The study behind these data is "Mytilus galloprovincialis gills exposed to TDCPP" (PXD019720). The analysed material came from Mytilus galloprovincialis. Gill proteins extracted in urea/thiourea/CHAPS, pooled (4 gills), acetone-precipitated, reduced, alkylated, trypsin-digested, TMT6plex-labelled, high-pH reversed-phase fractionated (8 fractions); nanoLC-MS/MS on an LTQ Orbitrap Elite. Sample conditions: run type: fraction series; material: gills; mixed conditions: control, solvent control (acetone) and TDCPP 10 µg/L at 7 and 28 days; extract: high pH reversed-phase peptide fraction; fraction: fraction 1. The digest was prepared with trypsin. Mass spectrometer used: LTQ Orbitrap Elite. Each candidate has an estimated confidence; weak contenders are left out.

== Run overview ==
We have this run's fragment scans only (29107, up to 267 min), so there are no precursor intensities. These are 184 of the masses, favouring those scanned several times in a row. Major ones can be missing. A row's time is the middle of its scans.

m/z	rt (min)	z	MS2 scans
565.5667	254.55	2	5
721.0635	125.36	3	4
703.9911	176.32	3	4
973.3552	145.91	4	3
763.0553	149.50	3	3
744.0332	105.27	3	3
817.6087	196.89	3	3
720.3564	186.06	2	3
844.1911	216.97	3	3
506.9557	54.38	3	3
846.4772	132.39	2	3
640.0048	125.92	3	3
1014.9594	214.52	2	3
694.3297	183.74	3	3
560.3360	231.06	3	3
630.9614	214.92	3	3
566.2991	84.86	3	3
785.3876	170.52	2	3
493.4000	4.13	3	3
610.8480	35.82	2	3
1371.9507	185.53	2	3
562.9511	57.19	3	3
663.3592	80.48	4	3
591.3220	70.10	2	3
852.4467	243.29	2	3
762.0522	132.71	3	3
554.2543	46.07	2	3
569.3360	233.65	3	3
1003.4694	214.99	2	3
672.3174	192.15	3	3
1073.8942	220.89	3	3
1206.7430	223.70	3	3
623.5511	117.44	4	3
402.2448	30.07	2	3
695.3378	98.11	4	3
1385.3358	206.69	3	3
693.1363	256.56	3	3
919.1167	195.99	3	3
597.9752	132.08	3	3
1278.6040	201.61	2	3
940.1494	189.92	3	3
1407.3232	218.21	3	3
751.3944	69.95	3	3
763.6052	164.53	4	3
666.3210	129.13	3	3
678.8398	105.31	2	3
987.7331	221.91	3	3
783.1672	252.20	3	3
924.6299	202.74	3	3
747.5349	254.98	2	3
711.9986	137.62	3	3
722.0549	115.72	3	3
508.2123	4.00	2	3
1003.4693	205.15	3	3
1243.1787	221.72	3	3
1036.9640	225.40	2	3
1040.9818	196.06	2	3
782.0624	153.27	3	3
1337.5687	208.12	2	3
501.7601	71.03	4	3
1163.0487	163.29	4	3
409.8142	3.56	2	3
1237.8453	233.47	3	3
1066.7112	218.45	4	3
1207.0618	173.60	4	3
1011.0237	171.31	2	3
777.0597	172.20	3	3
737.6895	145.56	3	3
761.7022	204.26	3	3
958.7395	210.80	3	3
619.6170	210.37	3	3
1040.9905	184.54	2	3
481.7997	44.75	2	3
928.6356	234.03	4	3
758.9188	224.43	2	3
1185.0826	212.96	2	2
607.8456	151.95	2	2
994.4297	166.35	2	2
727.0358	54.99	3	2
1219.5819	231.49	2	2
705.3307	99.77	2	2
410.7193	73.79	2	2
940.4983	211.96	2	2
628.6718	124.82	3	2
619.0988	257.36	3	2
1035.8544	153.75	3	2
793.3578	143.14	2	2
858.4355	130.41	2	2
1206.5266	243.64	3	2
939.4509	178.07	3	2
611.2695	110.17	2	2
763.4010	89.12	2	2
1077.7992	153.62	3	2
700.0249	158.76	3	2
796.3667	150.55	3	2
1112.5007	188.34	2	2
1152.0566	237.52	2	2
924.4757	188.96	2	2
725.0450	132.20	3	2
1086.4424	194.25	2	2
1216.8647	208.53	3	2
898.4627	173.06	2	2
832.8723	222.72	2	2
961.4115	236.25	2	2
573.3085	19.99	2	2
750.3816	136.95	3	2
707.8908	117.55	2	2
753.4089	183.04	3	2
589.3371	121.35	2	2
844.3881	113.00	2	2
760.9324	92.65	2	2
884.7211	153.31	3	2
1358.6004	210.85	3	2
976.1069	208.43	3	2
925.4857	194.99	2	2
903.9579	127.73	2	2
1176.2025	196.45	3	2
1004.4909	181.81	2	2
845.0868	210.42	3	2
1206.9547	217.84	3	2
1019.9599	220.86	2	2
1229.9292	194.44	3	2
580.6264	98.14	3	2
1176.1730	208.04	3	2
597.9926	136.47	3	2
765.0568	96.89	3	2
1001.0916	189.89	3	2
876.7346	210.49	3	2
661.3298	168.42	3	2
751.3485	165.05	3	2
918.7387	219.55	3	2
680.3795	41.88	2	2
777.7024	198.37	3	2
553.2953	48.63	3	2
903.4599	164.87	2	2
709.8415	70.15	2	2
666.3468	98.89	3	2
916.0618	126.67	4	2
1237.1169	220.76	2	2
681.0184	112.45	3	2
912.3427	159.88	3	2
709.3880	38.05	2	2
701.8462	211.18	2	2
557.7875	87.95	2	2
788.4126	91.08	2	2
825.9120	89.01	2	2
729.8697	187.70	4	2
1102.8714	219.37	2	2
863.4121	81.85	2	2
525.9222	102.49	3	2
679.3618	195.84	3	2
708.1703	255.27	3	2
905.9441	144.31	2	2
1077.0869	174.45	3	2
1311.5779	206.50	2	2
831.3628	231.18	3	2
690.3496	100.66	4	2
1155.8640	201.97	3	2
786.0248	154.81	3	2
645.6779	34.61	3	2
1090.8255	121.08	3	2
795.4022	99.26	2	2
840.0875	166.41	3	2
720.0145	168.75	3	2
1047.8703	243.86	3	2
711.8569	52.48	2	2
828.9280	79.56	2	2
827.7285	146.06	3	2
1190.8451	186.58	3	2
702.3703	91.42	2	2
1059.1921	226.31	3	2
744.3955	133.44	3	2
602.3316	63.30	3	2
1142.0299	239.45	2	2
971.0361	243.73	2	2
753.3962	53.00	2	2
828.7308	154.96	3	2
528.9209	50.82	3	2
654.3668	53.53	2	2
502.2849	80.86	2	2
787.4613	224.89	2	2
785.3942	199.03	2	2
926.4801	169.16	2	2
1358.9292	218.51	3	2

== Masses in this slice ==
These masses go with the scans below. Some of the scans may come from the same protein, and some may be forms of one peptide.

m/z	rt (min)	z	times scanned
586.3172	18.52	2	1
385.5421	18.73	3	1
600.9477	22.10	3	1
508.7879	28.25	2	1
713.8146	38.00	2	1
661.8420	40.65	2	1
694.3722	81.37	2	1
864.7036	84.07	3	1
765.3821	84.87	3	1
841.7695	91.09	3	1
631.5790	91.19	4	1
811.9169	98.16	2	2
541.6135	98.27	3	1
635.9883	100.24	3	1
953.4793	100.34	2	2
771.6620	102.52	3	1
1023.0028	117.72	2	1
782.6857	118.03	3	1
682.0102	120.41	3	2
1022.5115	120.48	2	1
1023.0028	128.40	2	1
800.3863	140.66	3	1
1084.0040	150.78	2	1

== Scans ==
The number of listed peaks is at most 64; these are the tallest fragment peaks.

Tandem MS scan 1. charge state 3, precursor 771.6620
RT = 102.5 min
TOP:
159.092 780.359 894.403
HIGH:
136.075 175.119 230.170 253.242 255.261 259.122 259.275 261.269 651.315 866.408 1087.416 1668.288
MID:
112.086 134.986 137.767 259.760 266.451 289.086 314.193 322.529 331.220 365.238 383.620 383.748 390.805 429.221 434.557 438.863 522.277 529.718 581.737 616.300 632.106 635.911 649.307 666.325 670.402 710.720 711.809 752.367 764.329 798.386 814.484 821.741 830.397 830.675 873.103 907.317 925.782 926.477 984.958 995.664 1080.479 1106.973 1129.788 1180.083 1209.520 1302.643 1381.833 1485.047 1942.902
ID: [+229.1629]-YEEENWEYC[+57.0215]DGYDRR
Match confidence: almost certain
Source protein: MORN repeat-containing protein 5 (MGAL_10B077355, A0A8B6CAQ2)
Matched peaks: b5+ at 894.403, imm. W at 159.092, b4+ at 780.359, y1+ at 175.119, whole tag at 230.170, b3+ at 651.315, imm. Y at 136.075, a5+ at 866.408, y8-NH3+ at 1087.416, a4+ at 752.367, b2+ at 522.277, y6-NH3+ at 764.329, b7+ at 1209.520, y2+ at 331.220, imm. R-NH3 at 112.086, y2-NH3+ at 314.193, b6+ at 1080.479, y5+ at 666.325, a1+ at 365.238, y5-NH3+ at 649.307, y3-NH3+ at 429.221

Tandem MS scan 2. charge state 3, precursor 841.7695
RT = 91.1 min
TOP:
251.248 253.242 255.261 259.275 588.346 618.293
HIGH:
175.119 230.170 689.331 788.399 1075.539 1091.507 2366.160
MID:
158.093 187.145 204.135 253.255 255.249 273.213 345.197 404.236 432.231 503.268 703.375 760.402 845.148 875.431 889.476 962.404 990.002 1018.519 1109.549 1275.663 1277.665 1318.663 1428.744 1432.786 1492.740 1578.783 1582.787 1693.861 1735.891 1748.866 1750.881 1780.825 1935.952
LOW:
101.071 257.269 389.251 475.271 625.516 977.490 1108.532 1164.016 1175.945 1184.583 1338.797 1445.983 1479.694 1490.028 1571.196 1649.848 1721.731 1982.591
ID: [+229.1629]-DSADAVSTDK[+229.1629]GESVDAQTLR
Match confidence: almost certain
Source protein: ODAD1 central coiled coil region domain-containing protein (MGAL_10B011298, A0A8B6CX54)
Matched peaks: y5+ at 588.346, b4+ at 618.293, b5+ at 689.331, whole tag at 230.170, y10+ at 1075.539, b9+ at 1091.507, y1+ at 175.119, b6+ at 788.399, y8+ at 889.476, b15+ at 1935.952, b7+ at 875.431, b1+ at 345.197, y6+ at 703.375, b2+ at 432.231, y14+ at 1735.891, y9+ at 1018.519, y1-NH3+ at 158.093, a2+ at 404.236, a6+ at 760.402, y11+ at 1432.786, b3+ at 503.268, b18-H2O++ at 1109.549, y3+ at 389.251, a3+ at 475.271, imm. Q at 101.071

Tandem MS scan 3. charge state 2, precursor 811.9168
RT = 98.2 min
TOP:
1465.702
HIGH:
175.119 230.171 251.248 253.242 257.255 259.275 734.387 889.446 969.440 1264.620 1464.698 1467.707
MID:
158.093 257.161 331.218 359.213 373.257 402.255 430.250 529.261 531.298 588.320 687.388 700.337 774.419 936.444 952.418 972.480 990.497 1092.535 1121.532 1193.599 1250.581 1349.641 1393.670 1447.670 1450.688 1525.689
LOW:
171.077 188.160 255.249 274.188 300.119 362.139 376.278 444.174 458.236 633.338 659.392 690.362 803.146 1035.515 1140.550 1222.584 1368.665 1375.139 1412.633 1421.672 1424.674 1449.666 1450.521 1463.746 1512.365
ID: [+229.1629]-EATGVSDTMEVVR
Match confidence: almost certain
Source protein: ODAD1 central coiled coil region domain-containing protein (MGAL_10B011298, A0A8B6CX54)
Matched peaks: y6+ at 734.387, y12+ at 1264.620, b7+ at 889.446, y1+ at 175.119, whole tag at 230.171, y10+ at 1092.535, b1+ at 359.213, b5+ at 687.388, b8+ at 990.497, b4+ at 588.320, b10+ at 1250.581, a1+ at 331.218, y3+ at 373.257, b2+ at 430.250, b8-H2O+ at 972.480, b6+ at 774.419, b9+ at 1121.532, b11+ at 1349.641, y8+ at 936.444, a2+ at 402.255, b3+ at 531.298, y1-NH3+ at 158.093, y2-NH3+ at 257.161, y9+ at 1035.515, internal-TME at 362.139, a5+ at 659.392, y5+ at 633.338, y2+ at 274.188, a10+ at 1222.584

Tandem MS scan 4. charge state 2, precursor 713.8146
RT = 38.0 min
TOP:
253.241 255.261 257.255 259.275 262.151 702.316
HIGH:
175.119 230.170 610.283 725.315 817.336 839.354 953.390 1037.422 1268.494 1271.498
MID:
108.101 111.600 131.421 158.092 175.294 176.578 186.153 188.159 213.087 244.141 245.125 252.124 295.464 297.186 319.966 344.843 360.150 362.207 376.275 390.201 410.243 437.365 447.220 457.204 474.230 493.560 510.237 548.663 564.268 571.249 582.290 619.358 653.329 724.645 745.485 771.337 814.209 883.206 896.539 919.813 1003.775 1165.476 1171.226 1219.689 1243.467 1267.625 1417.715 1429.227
ID: [+229.1629]-C[+57.0215]GYN[+0.9840]NNPDSR
Match confidence: almost certain
Source protein: Sulfhydryl light chain (MGAL_10B060016, A0A8B6FY03)
Matched peaks: y2+ at 262.151, y6+ at 702.316, whole tag at 230.170, b4+ at 725.315, y7+ at 817.336, b3+ at 610.283, y9+ at 1037.422, b5+ at 839.354, b6+ at 953.390, y1+ at 175.119, b2+ at 447.220, b8+ at 1165.476, y4-NH3+ at 457.204, a3+ at 582.290, a1+ at 362.207, b1+ at 390.201, y1-NH3+ at 158.092, y2-NH3+ at 245.125, internal-PD at 213.087, y5-NH3+ at 571.249, y2-H2O+ at 244.141, y3-NH3+ at 360.150, y4+ at 474.230

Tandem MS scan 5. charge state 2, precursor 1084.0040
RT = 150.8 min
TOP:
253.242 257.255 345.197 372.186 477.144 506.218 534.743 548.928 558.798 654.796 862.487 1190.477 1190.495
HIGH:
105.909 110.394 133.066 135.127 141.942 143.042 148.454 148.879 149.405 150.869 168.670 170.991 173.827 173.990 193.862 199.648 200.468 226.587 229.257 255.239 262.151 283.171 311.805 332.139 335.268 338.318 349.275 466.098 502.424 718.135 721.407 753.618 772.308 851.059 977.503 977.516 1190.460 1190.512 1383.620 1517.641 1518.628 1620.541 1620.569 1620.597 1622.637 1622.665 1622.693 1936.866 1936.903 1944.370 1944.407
ID: [+229.1629]-DISGEGGDDDDNYVLTPR
Match confidence: about even
Source protein: MADS-box transcription enhancer factor 2A (MGAL_10B044649, A0A8B6FEN9), if the peptide is right
Matched peaks: b10+ at 1190.495, b1+ at 345.197, y7+ at 862.487, y15+ at 1622.693, y8+ at 977.503

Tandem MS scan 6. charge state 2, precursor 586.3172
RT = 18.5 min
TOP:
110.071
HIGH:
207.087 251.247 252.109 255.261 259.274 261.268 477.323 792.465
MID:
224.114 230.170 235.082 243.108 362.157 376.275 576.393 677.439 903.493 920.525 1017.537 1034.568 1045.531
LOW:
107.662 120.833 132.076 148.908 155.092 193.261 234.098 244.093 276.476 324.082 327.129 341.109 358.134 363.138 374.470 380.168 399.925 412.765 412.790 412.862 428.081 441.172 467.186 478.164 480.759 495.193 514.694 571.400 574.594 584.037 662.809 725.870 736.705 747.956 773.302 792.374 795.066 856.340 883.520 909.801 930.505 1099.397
ID: HNQDTVTK[+229.1629]
Match confidence: almost certain
Source protein: ODAD1 central coiled coil region domain-containing protein (MGAL_10B011298, A0A8B6CX54)
Matched peaks: imm. H at 110.071, y2+ at 477.323, b2+ at 252.109, y5+ at 792.465, y4+ at 677.439, y7+ at 1034.568, y1+ at 376.275, whole tag at 230.170, y3+ at 576.393, y6+ at 920.525, b2-NH3+ at 235.082, b3-H2O+ at 362.157, y6-NH3+ at 903.493, y7-NH3+ at 1017.537, internal-NQ at 243.108, a2+ at 224.114, b4-NH3+ at 478.164, b4+ at 495.193, b3-NH3+ at 363.138, b3+ at 380.168, internal-QD at 244.093, b2-H2O+ at 234.098, internal-NQD at 358.134

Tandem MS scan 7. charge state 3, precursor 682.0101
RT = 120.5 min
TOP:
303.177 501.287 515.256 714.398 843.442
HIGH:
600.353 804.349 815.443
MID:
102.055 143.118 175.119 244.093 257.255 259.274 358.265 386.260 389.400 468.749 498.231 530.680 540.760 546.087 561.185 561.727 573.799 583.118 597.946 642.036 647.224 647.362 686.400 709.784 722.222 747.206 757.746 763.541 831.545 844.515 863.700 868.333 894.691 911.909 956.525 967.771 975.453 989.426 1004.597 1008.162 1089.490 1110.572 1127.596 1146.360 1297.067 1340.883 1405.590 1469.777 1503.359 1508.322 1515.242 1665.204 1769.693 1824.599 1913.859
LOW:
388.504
ID: [+229.1629]-GVDVNELNGISSDPDQR
Match confidence: almost certain
Source protein: VWFA domain-containing protein (MGAL_10B052808, A0A8B6CB10)
Matched peaks: b6+ at 843.442, b3+ at 501.287, y4+ at 515.256, b5+ at 714.398, y2+ at 303.177, b4+ at 600.353, y7+ at 804.349, a6+ at 815.443, b7+ at 956.525, imm. E at 102.055, y1+ at 175.119, a5+ at 686.400, y4-NH3+ at 498.231, a2+ at 358.265, b9+ at 1127.596, b2+ at 386.260, b9-NH3+ at 1110.572, internal-NE at 244.093

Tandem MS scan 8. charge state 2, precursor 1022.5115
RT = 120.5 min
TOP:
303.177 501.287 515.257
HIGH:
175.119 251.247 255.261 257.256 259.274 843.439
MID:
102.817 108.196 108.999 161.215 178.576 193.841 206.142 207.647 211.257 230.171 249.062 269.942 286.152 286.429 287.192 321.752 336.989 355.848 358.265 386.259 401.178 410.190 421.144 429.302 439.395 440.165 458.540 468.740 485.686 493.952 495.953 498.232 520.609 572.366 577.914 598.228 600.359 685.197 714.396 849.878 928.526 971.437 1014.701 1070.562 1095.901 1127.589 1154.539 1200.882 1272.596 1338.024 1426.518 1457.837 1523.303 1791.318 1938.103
Same neutral mass as scan 7, at another charge and at about the same time. The peaks in common include scan 7's b3+, b4+, b5+, b6+, b9+, y1+, y2+ and y4+.
ID: [+229.1629]-GVDVNELNGISSDPDQR
Match confidence: almost certain
Source protein: VWFA domain-containing protein (MGAL_10B052808, A0A8B6CB10)
Matched peaks: y4+ at 515.257, y2+ at 303.177, b3+ at 501.287, b6+ at 843.439, y1+ at 175.119, b9+ at 1127.589, b5+ at 714.396, b8+ at 1070.562, a2+ at 358.265, b2+ at 386.259, b1+ at 287.192, y2-NH3+ at 286.152, y4-NH3+ at 498.232, whole tag at 230.171, b4+ at 600.359, y3-NH3+ at 401.178

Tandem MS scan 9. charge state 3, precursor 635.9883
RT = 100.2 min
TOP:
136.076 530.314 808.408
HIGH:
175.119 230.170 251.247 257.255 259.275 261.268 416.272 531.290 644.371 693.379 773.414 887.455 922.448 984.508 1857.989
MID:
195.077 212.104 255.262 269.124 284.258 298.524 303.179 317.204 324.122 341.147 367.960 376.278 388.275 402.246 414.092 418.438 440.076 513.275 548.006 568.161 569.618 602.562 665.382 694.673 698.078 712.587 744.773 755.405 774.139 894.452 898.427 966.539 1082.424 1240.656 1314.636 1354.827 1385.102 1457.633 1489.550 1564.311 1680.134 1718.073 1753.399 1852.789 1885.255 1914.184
ID: [+229.1629]-SVNYDNPNELEVQR
Match confidence: almost certain
Source protein: Uncharacterized protein (MGAL_10B063474, A0A8B6DMY0)
Matched peaks: b5+ at 808.408, b3+ at 530.314, imm. Y at 136.076, b6+ at 922.448, y5+ at 644.371, y1+ at 175.119, y7+ at 887.455, whole tag at 230.170, y4+ at 531.290, b4+ at 693.379, y8+ at 984.508, b2+ at 416.272, y6+ at 773.414, internal-NP at 212.104, b1+ at 317.204, a2+ at 388.275, y6-H2O+ at 755.405, a4+ at 665.382, internal-PNE at 341.147, y2+ at 303.179, a6+ at 894.452, y3+ at 402.246, y4-H2O+ at 513.275

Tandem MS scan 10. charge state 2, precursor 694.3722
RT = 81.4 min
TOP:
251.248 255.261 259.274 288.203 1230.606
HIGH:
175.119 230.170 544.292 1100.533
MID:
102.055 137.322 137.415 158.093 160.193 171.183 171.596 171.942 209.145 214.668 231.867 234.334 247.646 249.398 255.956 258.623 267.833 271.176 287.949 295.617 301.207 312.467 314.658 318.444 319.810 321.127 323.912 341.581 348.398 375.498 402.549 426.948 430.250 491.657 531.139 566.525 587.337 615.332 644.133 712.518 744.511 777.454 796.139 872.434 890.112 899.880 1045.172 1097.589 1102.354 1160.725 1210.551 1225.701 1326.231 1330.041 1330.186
ID: [+229.1629]-AENAQELDIR
Match confidence: almost certain
Source protein: NCK adaptor protein 2 (MGAL_10B053519, A0A8B6DK55)
Matched peaks: y2+ at 288.203, b8+ at 1100.533, whole tag at 230.170, y1+ at 175.119, b3+ at 544.292, b4+ at 615.332, a4+ at 587.337, b6+ at 872.434, b2+ at 430.250, y2-NH3+ at 271.176, b1+ at 301.207, imm. E at 102.055, y1-NH3+ at 158.093

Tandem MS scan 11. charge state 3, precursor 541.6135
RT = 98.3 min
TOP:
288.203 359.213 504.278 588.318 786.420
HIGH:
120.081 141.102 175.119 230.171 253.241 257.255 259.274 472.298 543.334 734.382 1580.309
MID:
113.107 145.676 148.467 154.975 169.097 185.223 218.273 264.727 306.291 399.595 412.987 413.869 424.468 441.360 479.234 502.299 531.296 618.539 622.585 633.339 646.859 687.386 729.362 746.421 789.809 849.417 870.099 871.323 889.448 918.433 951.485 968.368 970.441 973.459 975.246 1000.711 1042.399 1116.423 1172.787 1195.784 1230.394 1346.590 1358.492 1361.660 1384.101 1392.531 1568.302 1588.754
Same neutral mass as scan 3, in a different charge state and at about the same time. Recurring here: scan 3's b1+, b3+, b4+, b5+, b7+, y1+, y5+ and y6+.
ID: [+229.1629]-EATGVSDTMEVVR
Match confidence: almost certain
Source protein: ODAD1 central coiled coil region domain-containing protein (MGAL_10B011298, A0A8B6CX54)
Matched peaks: b4+ at 588.318, b1+ at 359.213, y1+ at 175.119, y6+ at 734.382, whole tag at 230.171, y4+ at 502.299, b5+ at 687.386, y7+ at 849.417, y5+ at 633.339, b7+ at 889.448, y8-H2O+ at 918.433, b3+ at 531.296

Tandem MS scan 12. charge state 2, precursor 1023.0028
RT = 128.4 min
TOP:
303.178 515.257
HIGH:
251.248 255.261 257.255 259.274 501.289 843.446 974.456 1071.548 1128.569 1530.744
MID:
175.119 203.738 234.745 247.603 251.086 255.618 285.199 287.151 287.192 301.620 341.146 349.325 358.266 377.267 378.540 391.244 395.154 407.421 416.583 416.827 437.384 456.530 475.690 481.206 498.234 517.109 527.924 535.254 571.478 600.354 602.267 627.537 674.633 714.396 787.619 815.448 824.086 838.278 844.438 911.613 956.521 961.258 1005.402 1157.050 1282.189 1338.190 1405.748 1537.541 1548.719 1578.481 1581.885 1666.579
Compared with scan 7, the neutral mass is about 0.98 Da heavier. Recurring here: scan 7's b3+, b4+, b5+, b6+, b7+, y1+, y2+ and y4+. Shifted by that mass: that scan's b9+ to 1128.569.
ID: [+229.1629]-GVDVNELN[+0.9840]GISSDPDQR
Match confidence: almost certain
Source protein: VWFA domain-containing protein (MGAL_10B052808, A0A8B6CB10)
Matched peaks: y2+ at 303.178, y4+ at 515.257, b3+ at 501.289, b6+ at 843.446, y9+ at 974.456, b8+ at 1071.548, b9+ at 1128.569, b13+ at 1530.744, a2+ at 358.266, y1+ at 175.119, y4-NH3+ at 498.234, b4+ at 600.354, b1+ at 287.192, b5+ at 714.396, b7+ at 956.521, a6+ at 815.448, internal-PDQ at 341.146

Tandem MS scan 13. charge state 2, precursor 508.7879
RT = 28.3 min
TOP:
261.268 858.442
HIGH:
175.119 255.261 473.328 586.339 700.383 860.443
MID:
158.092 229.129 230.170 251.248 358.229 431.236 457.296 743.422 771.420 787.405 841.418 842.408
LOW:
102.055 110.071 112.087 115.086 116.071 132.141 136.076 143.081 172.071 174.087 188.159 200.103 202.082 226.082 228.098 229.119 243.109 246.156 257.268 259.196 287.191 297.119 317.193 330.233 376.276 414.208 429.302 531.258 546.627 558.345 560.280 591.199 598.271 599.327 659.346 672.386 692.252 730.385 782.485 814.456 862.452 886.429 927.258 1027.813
ID: [+229.1629]-GAVENAAR
Match confidence: almost certain
Source protein: Uncharacterized protein (MGAL_10B063474, A0A8B6DMY0)
Matched peaks: b5+ at 700.383, b4+ at 586.339, y1+ at 175.119, b3+ at 457.296, b2+ at 358.229, whole tag at 230.170, b6+ at 771.420, y1-NH3+ at 158.092, y4+ at 431.236, y2-NH3+ at 229.129, a6+ at 743.422, y7+ at 730.385, a5+ at 672.386, a4+ at 558.345, y6+ at 659.346, a2+ at 330.233, b1+ at 287.191, a3+ at 429.302, imm. E at 102.055, y2+ at 246.156, imm. R-NH3 at 112.087, y5+ at 560.280, y4-NH3+ at 414.208, a1+ at 259.196, y3+ at 317.193

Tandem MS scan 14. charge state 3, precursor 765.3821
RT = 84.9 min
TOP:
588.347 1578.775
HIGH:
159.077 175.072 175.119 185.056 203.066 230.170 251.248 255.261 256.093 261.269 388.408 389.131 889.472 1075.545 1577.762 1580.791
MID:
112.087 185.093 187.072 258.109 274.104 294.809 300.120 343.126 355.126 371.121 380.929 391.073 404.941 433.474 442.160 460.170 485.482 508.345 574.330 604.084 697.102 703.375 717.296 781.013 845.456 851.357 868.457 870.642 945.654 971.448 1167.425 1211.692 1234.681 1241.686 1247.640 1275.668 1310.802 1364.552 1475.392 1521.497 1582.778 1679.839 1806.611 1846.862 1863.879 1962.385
Relative to scan 2, the neutral mass is about 229.16 Da lighter. The peaks in common include that scan's y1+, y5+, y6+, y8+ and y10+. Shifted by that mass: scan 2's b2+ to 203.066, b3+ to 274.104, b4+ to 389.131, b5+ to 460.170.
ID: DSADAVSTDK[+229.1629]GESVDAQTLR
Match confidence: almost certain
Source protein: ODAD1 central coiled coil region domain-containing protein (MGAL_10B011298, A0A8B6CX54)
Matched peaks: y5+ at 588.347, y10+ at 1075.545, b4+ at 389.131, a2+ at 175.072, b3-H2O+ at 256.093, b2-H2O+ at 185.056, b2+ at 203.066, y1+ at 175.119, y8+ at 889.472, whole tag at 230.170, y6+ at 703.375, b3+ at 274.104, b5-H2O+ at 442.160, b5+ at 460.170, b4-H2O+ at 371.121, y14++ at 868.457, internal-ADA at 258.109, imm. R-NH3 at 112.087

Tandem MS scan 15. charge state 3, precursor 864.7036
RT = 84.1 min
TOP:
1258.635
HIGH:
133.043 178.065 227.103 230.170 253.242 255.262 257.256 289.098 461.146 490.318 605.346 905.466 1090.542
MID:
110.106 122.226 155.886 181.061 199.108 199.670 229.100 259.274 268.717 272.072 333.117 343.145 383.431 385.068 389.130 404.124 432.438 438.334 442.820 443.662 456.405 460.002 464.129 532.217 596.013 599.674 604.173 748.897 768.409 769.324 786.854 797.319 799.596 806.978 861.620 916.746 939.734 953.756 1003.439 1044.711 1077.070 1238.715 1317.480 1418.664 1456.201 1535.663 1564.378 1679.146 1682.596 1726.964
ID: C[+57.0215]QDGVPEPMC[+57.0215]C[+57.0215]PAGQHYDNK[+229.1629]
Match confidence: almost certain
Source protein: Uncharacterized protein (MGAL_10B005637, A0A8B6FYG0)
Matched peaks: y9+ at 1258.635, y5+ at 905.466, a1+ at 133.043, b2+ at 289.098, b4+ at 461.146, y3+ at 605.346, whole tag at 230.170, y2+ at 490.318, y7+ at 1090.542, y4+ at 768.409, y10+ at 1418.664, internal-PMC[+57.0215] at 389.130, b3+ at 404.124, b2-NH3+ at 272.072

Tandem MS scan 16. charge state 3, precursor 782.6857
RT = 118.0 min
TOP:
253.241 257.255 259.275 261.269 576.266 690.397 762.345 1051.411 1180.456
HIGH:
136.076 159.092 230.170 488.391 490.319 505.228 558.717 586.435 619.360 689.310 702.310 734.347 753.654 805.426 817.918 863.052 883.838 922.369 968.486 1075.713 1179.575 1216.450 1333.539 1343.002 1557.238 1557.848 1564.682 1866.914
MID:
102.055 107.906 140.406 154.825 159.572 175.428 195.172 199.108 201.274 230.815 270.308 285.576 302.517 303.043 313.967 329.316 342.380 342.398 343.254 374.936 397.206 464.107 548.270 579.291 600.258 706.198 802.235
ID: [+229.1629]-DC[+57.0215]AWC[+57.0215]EEPTYDAENK[+229.1629]
Match confidence: almost certain
Source protein: Integrin beta (MGAL_10B081460, A0A8B6DS00)
Matched peaks: b4+ at 762.345, b3+ at 576.266, b7+ at 1180.456, y4+ at 690.397, b6+ at 1051.411, whole tag at 230.170, b5+ at 922.369, imm. Y at 136.076, y6+ at 968.486, y2+ at 490.319, a4+ at 734.347, y3+ at 619.360, b2+ at 505.228, y5+ at 805.426, imm. W at 159.092, a3+ at 548.270, imm. E at 102.055

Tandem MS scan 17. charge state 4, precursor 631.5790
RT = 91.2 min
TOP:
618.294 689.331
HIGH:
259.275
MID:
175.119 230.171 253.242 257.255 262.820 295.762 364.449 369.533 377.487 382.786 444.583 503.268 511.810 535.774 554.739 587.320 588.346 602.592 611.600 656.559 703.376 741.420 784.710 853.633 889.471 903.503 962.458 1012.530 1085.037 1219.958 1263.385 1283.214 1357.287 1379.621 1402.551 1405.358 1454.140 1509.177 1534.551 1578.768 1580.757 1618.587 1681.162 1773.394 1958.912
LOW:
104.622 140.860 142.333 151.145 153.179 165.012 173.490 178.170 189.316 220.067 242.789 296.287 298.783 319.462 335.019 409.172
Same neutral mass as scan 2, at another charge and at about the same time. The peaks in common include that scan's b3+, b4+, b5+, y1+, y5+, y6+ and y8+.
ID: [+229.1629]-DSADAVSTDK[+229.1629]GESVDAQTLR
Match confidence: highly likely
Source protein: ODAD1 central coiled coil region domain-containing protein (MGAL_10B011298, A0A8B6CX54)
Matched peaks: b4+ at 618.294, b5+ at 689.331, y5+ at 588.346, y1+ at 175.119, y8+ at 889.471, whole tag at 230.171, y6+ at 703.376, b3+ at 503.268

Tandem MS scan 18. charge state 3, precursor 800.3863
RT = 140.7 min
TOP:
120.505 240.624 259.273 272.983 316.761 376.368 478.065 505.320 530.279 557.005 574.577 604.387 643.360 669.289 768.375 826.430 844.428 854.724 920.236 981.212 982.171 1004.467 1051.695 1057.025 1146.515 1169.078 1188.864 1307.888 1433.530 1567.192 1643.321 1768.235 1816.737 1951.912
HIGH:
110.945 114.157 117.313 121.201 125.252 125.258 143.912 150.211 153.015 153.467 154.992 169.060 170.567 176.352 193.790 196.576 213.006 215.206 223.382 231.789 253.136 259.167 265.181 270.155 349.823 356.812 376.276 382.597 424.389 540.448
ID: [+229.1629]-GQDISNC[+57.0215]VFDDADEVEK[+229.1629]
Match confidence: highly likely
Source protein: CLIC N-terminal domain-containing protein (MGAL_10B092320A, A0A8B6C045)
Matched peaks: b3+ at 530.279, b7+ at 1004.467, y2+ at 505.320, b6+ at 844.428, y3+ at 604.387, b4+ at 643.360, b6-H2O+ at 826.430, y1+ at 376.276

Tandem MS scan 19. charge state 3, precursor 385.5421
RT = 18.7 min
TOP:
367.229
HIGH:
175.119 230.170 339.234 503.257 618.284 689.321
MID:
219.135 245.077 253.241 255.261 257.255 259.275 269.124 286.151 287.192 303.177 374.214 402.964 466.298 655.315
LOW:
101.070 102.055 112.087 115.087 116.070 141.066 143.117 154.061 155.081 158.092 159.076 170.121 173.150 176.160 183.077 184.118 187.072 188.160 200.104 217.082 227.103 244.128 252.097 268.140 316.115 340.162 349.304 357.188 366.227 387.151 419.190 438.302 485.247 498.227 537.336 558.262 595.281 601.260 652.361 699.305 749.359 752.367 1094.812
ID: [+229.1629]-HVADEAQR
Match confidence: almost certain
Source protein: AD domain-containing protein (MGAL_10B004607, A0A8B6GF34)
Matched peaks: b1+ at 367.229, whole tag at 230.170, y5+ at 618.284, a1+ at 339.234, y6+ at 689.321, y4+ at 503.257, y1+ at 175.119, y3+ at 374.214, b2+ at 466.298, y2-NH3+ at 286.151, internal-DE at 245.077, y2+ at 303.177, internal-ADE at 316.115, y4-H2O+ at 485.247, b4+ at 652.361, imm. E at 102.055, y1-NH3+ at 158.092, imm. R-NH3 at 112.087, y3-NH3+ at 357.188, internal-AQ at 200.104, internal-DE-CO at 217.082, a2+ at 438.302, imm. Q at 101.070, y5-NH3+ at 601.260, internal-AD at 187.072, internal-ADEA at 387.151, internal-AD-CO at 159.076, b1++ at 184.118, b3+ at 537.336

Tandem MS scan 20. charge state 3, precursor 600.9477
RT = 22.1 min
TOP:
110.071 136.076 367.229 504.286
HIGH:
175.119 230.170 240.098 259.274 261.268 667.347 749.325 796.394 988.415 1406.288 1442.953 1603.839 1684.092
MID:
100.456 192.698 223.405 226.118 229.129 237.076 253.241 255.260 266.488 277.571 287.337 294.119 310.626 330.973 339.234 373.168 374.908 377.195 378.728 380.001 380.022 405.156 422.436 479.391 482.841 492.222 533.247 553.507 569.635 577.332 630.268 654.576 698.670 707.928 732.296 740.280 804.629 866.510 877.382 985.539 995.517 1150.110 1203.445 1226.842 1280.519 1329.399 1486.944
ID: [+229.1629]-HHYEQQQEDMAR
Match confidence: almost certain
Source protein: Chromodomain-helicase-DNA-binding protein 4 (MGAL_10B093480, A0A8B6G4I7)
Matched peaks: b1+ at 367.229, imm. Y at 136.076, imm. H at 110.071, b2+ at 504.286, whole tag at 230.170, y6+ at 749.325, y8-NH3+ at 988.415, y1+ at 175.119, b4+ at 796.394, b3+ at 667.347, y7+ at 877.382, y10-NH3+ at 1280.519, a1+ at 339.234, y6-NH3+ at 732.296, y3+ at 377.195, y2-NH3+ at 229.129, y4+ at 492.222

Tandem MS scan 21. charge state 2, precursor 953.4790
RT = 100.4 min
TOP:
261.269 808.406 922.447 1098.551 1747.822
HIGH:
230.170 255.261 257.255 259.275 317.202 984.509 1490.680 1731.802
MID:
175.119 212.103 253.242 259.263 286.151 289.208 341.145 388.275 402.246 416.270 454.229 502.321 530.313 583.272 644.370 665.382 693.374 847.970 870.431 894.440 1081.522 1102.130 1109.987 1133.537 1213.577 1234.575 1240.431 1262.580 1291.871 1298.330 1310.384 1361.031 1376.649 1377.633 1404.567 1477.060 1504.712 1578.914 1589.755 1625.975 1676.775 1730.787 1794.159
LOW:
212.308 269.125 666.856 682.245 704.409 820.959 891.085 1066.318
Same neutral mass as scan 9, at another charge and at about the same time. Shared peaks include that scan's b3+, b4+, b5+, b6+, y1+, y3+, y5+ and y8+.
ID: [+229.1629]-SVNYDNPNELEVQR
Match confidence: almost certain
Source protein: Uncharacterized protein (MGAL_10B063474, A0A8B6DMY0)
Matched peaks: y9+ at 1098.551, b6+ at 922.447, b5+ at 808.406, y8+ at 984.509, b1+ at 317.202, whole tag at 230.170, y12+ at 1490.680, b9+ at 1262.580, b3+ at 530.313, y1+ at 175.119, a2+ at 388.275, b2+ at 416.270, y9-NH3+ at 1081.522, y11+ at 1376.649, y13+ at 1589.755, a1+ at 289.208, y2-NH3+ at 286.151, y10+ at 1213.577, y5+ at 644.370, internal-PNE at 341.145, internal-NP at 212.103, a4+ at 665.382, y3+ at 402.246, b11+ at 1504.712, internal-PNELE at 583.272, internal-PNEL at 454.229, b8+ at 1133.537, y7-NH3+ at 870.431, b4+ at 693.374, a3+ at 502.321

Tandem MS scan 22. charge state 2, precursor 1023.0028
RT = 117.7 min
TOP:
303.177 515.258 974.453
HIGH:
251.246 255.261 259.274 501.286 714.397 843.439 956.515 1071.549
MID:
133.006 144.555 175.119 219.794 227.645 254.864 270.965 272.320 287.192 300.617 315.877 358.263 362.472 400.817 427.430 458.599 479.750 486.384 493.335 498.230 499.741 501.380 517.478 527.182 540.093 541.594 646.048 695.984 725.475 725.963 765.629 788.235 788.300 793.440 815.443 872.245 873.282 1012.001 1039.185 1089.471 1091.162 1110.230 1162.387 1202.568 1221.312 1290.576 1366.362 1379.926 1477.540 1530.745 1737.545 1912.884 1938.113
The same precursor as scan 12, but 11 min earlier. Shared peaks include that scan's b6+, b7+, b8+, b13+, y1+, y2+, y4+ and y9+.
ID: [+229.1629]-GVDVNELN[+0.9840]GISSDPDQR
Match confidence: almost certain
Source protein: VWFA domain-containing protein (MGAL_10B052808, A0A8B6CB10)
Matched peaks: y2+ at 303.177, y4+ at 515.258, y9+ at 974.453, b8+ at 1071.549, b3+ at 501.286, b6+ at 843.439, b7+ at 956.515, b5+ at 714.397, y4-NH3+ at 498.230, y1+ at 175.119, a6+ at 815.443, y10+ at 1089.471, b13+ at 1530.745, b1+ at 287.192, a2+ at 358.263, y11+ at 1202.568

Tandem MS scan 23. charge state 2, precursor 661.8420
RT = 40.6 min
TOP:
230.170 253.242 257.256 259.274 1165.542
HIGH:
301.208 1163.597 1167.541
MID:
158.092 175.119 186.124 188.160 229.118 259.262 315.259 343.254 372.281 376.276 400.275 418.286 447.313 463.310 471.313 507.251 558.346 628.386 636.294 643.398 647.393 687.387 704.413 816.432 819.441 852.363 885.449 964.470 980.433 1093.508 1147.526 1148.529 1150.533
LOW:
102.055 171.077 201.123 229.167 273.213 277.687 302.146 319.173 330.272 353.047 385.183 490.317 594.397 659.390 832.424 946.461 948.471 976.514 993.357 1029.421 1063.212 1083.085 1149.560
ID: [+229.1629]-LQSEESTGSR
Match confidence: highly likely
Source protein: Uncharacterized protein (AM593_09009, A0A3L5TRX9)
Matched peaks: whole tag at 230.170, y9+ at 980.433, b5+ at 816.432, b1+ at 343.254, b4+ at 687.387, y8+ at 852.363, y1+ at 175.119, a1+ at 315.259, b6-H2O+ at 885.449, b3+ at 558.346, y1-NH3+ at 158.092, y6+ at 636.294, y5+ at 507.251, b2+ at 471.313, a4+ at 659.390, y3+ at 319.173, imm. E at 102.055, y3-NH3+ at 302.146

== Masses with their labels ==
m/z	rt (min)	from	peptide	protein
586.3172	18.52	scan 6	HNQDTVTK[+229.1629]	ODAD1 central coiled coil region domain-containing protein (A0A8B6CX54)
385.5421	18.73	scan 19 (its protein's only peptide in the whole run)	[+229.1629]-HVADEAQR	AD domain-containing protein (A0A8B6GF34) (rests on one peptide)
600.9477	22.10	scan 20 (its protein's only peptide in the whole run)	[+229.1629]-HHYEQQQEDMAR	Chromodomain-helicase-DNA-binding protein 4 (A0A8B6G4I7) (rests on one peptide)
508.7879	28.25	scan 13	[+229.1629]-GAVENAAR	Uncharacterized protein (A0A8B6DMY0)
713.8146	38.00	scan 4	[+229.1629]-C[+57.0215]GYN[+0.9840]NNPDSR	Sulfhydryl light chain (A0A8B6FY03)
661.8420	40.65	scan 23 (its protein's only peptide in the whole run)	[+229.1629]-LQSEESTGSR	Uncharacterized protein (A0A3L5TRX9) (rests on one peptide)
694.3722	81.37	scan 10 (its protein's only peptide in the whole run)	[+229.1629]-AENAQELDIR	NCK adaptor protein 2 (A0A8B6DK55) (rests on one peptide)
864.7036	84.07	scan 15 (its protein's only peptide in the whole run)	C[+57.0215]QDGVPEPMC[+57.0215]C[+57.0215]PAGQHYDNK[+229.1629]	Uncharacterized protein (A0A8B6FYG0) (rests on one peptide)
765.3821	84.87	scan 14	DSADAVSTDK[+229.1629]GESVDAQTLR	ODAD1 central coiled coil region domain-containing protein (A0A8B6CX54)
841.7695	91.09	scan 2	[+229.1629]-DSADAVSTDK[+229.1629]GESVDAQTLR	ODAD1 central coiled coil region domain-containing protein (A0A8B6CX54)
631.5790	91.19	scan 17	[+229.1629]-DSADAVSTDK[+229.1629]GESVDAQTLR	ODAD1 central coiled coil region domain-containing protein (A0A8B6CX54)
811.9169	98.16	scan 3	[+229.1629]-EATGVSDTMEVVR	ODAD1 central coiled coil region domain-containing protein (A0A8B6CX54)
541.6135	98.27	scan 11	[+229.1629]-EATGVSDTMEVVR	ODAD1 central coiled coil region domain-containing protein (A0A8B6CX54)
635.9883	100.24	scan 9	[+229.1629]-SVNYDNPNELEVQR	Uncharacterized protein (A0A8B6DMY0)
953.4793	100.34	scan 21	[+229.1629]-SVNYDNPNELEVQR	Uncharacterized protein (A0A8B6DMY0)
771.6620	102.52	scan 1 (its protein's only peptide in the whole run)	[+229.1629]-YEEENWEYC[+57.0215]DGYDRR	MORN repeat-containing protein 5 (A0A8B6CAQ2) (rests on one peptide)
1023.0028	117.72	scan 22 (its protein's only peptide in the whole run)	[+229.1629]-GVDVNELN[+0.9840]GISSDPDQR	VWFA domain-containing protein (A0A8B6CB10) (rests on one peptide)
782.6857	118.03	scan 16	[+229.1629]-DC[+57.0215]AWC[+57.0215]EEPTYDAENK[+229.1629]	Integrin beta (A0A8B6DS00)
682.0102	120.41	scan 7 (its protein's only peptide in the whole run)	[+229.1629]-GVDVNELNGISSDPDQR	VWFA domain-containing protein (A0A8B6CB10) (rests on one peptide)
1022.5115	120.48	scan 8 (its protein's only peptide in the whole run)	[+229.1629]-GVDVNELNGISSDPDQR	VWFA domain-containing protein (A0A8B6CB10) (rests on one peptide)
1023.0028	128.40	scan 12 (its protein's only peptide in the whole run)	[+229.1629]-GVDVNELN[+0.9840]GISSDPDQR	VWFA domain-containing protein (A0A8B6CB10) (rests on one peptide)
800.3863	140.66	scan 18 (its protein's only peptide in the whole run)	[+229.1629]-GQDISNC[+57.0215]VFDDADEVEK[+229.1629]	CLIC N-terminal domain-containing protein (A0A8B6C045) (rests on one peptide)
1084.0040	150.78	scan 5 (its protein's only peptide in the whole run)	[+229.1629]-DISGEGGDDDDNYVLTPR (uncertain)	MADS-box transcription enhancer factor 2A (A0A8B6FEN9), if the peptide is right (rests on one peptide)

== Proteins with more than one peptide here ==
- Scans 2, 3, 6, 11, 14 and 17: 3 peptides of ODAD1 central coiled coil region domain-containing protein (MGAL_10B011298, A0A8B6CX54). These scans cover residues 44-51, 138-157 and 312-324 of its 566 residues.
- Scans 9, 13 and 21: 2 peptides of Uncharacterized protein (MGAL_10B063474, A0A8B6DMY0). These scans cover residues 151-164 and 238-245 of its 350 residues.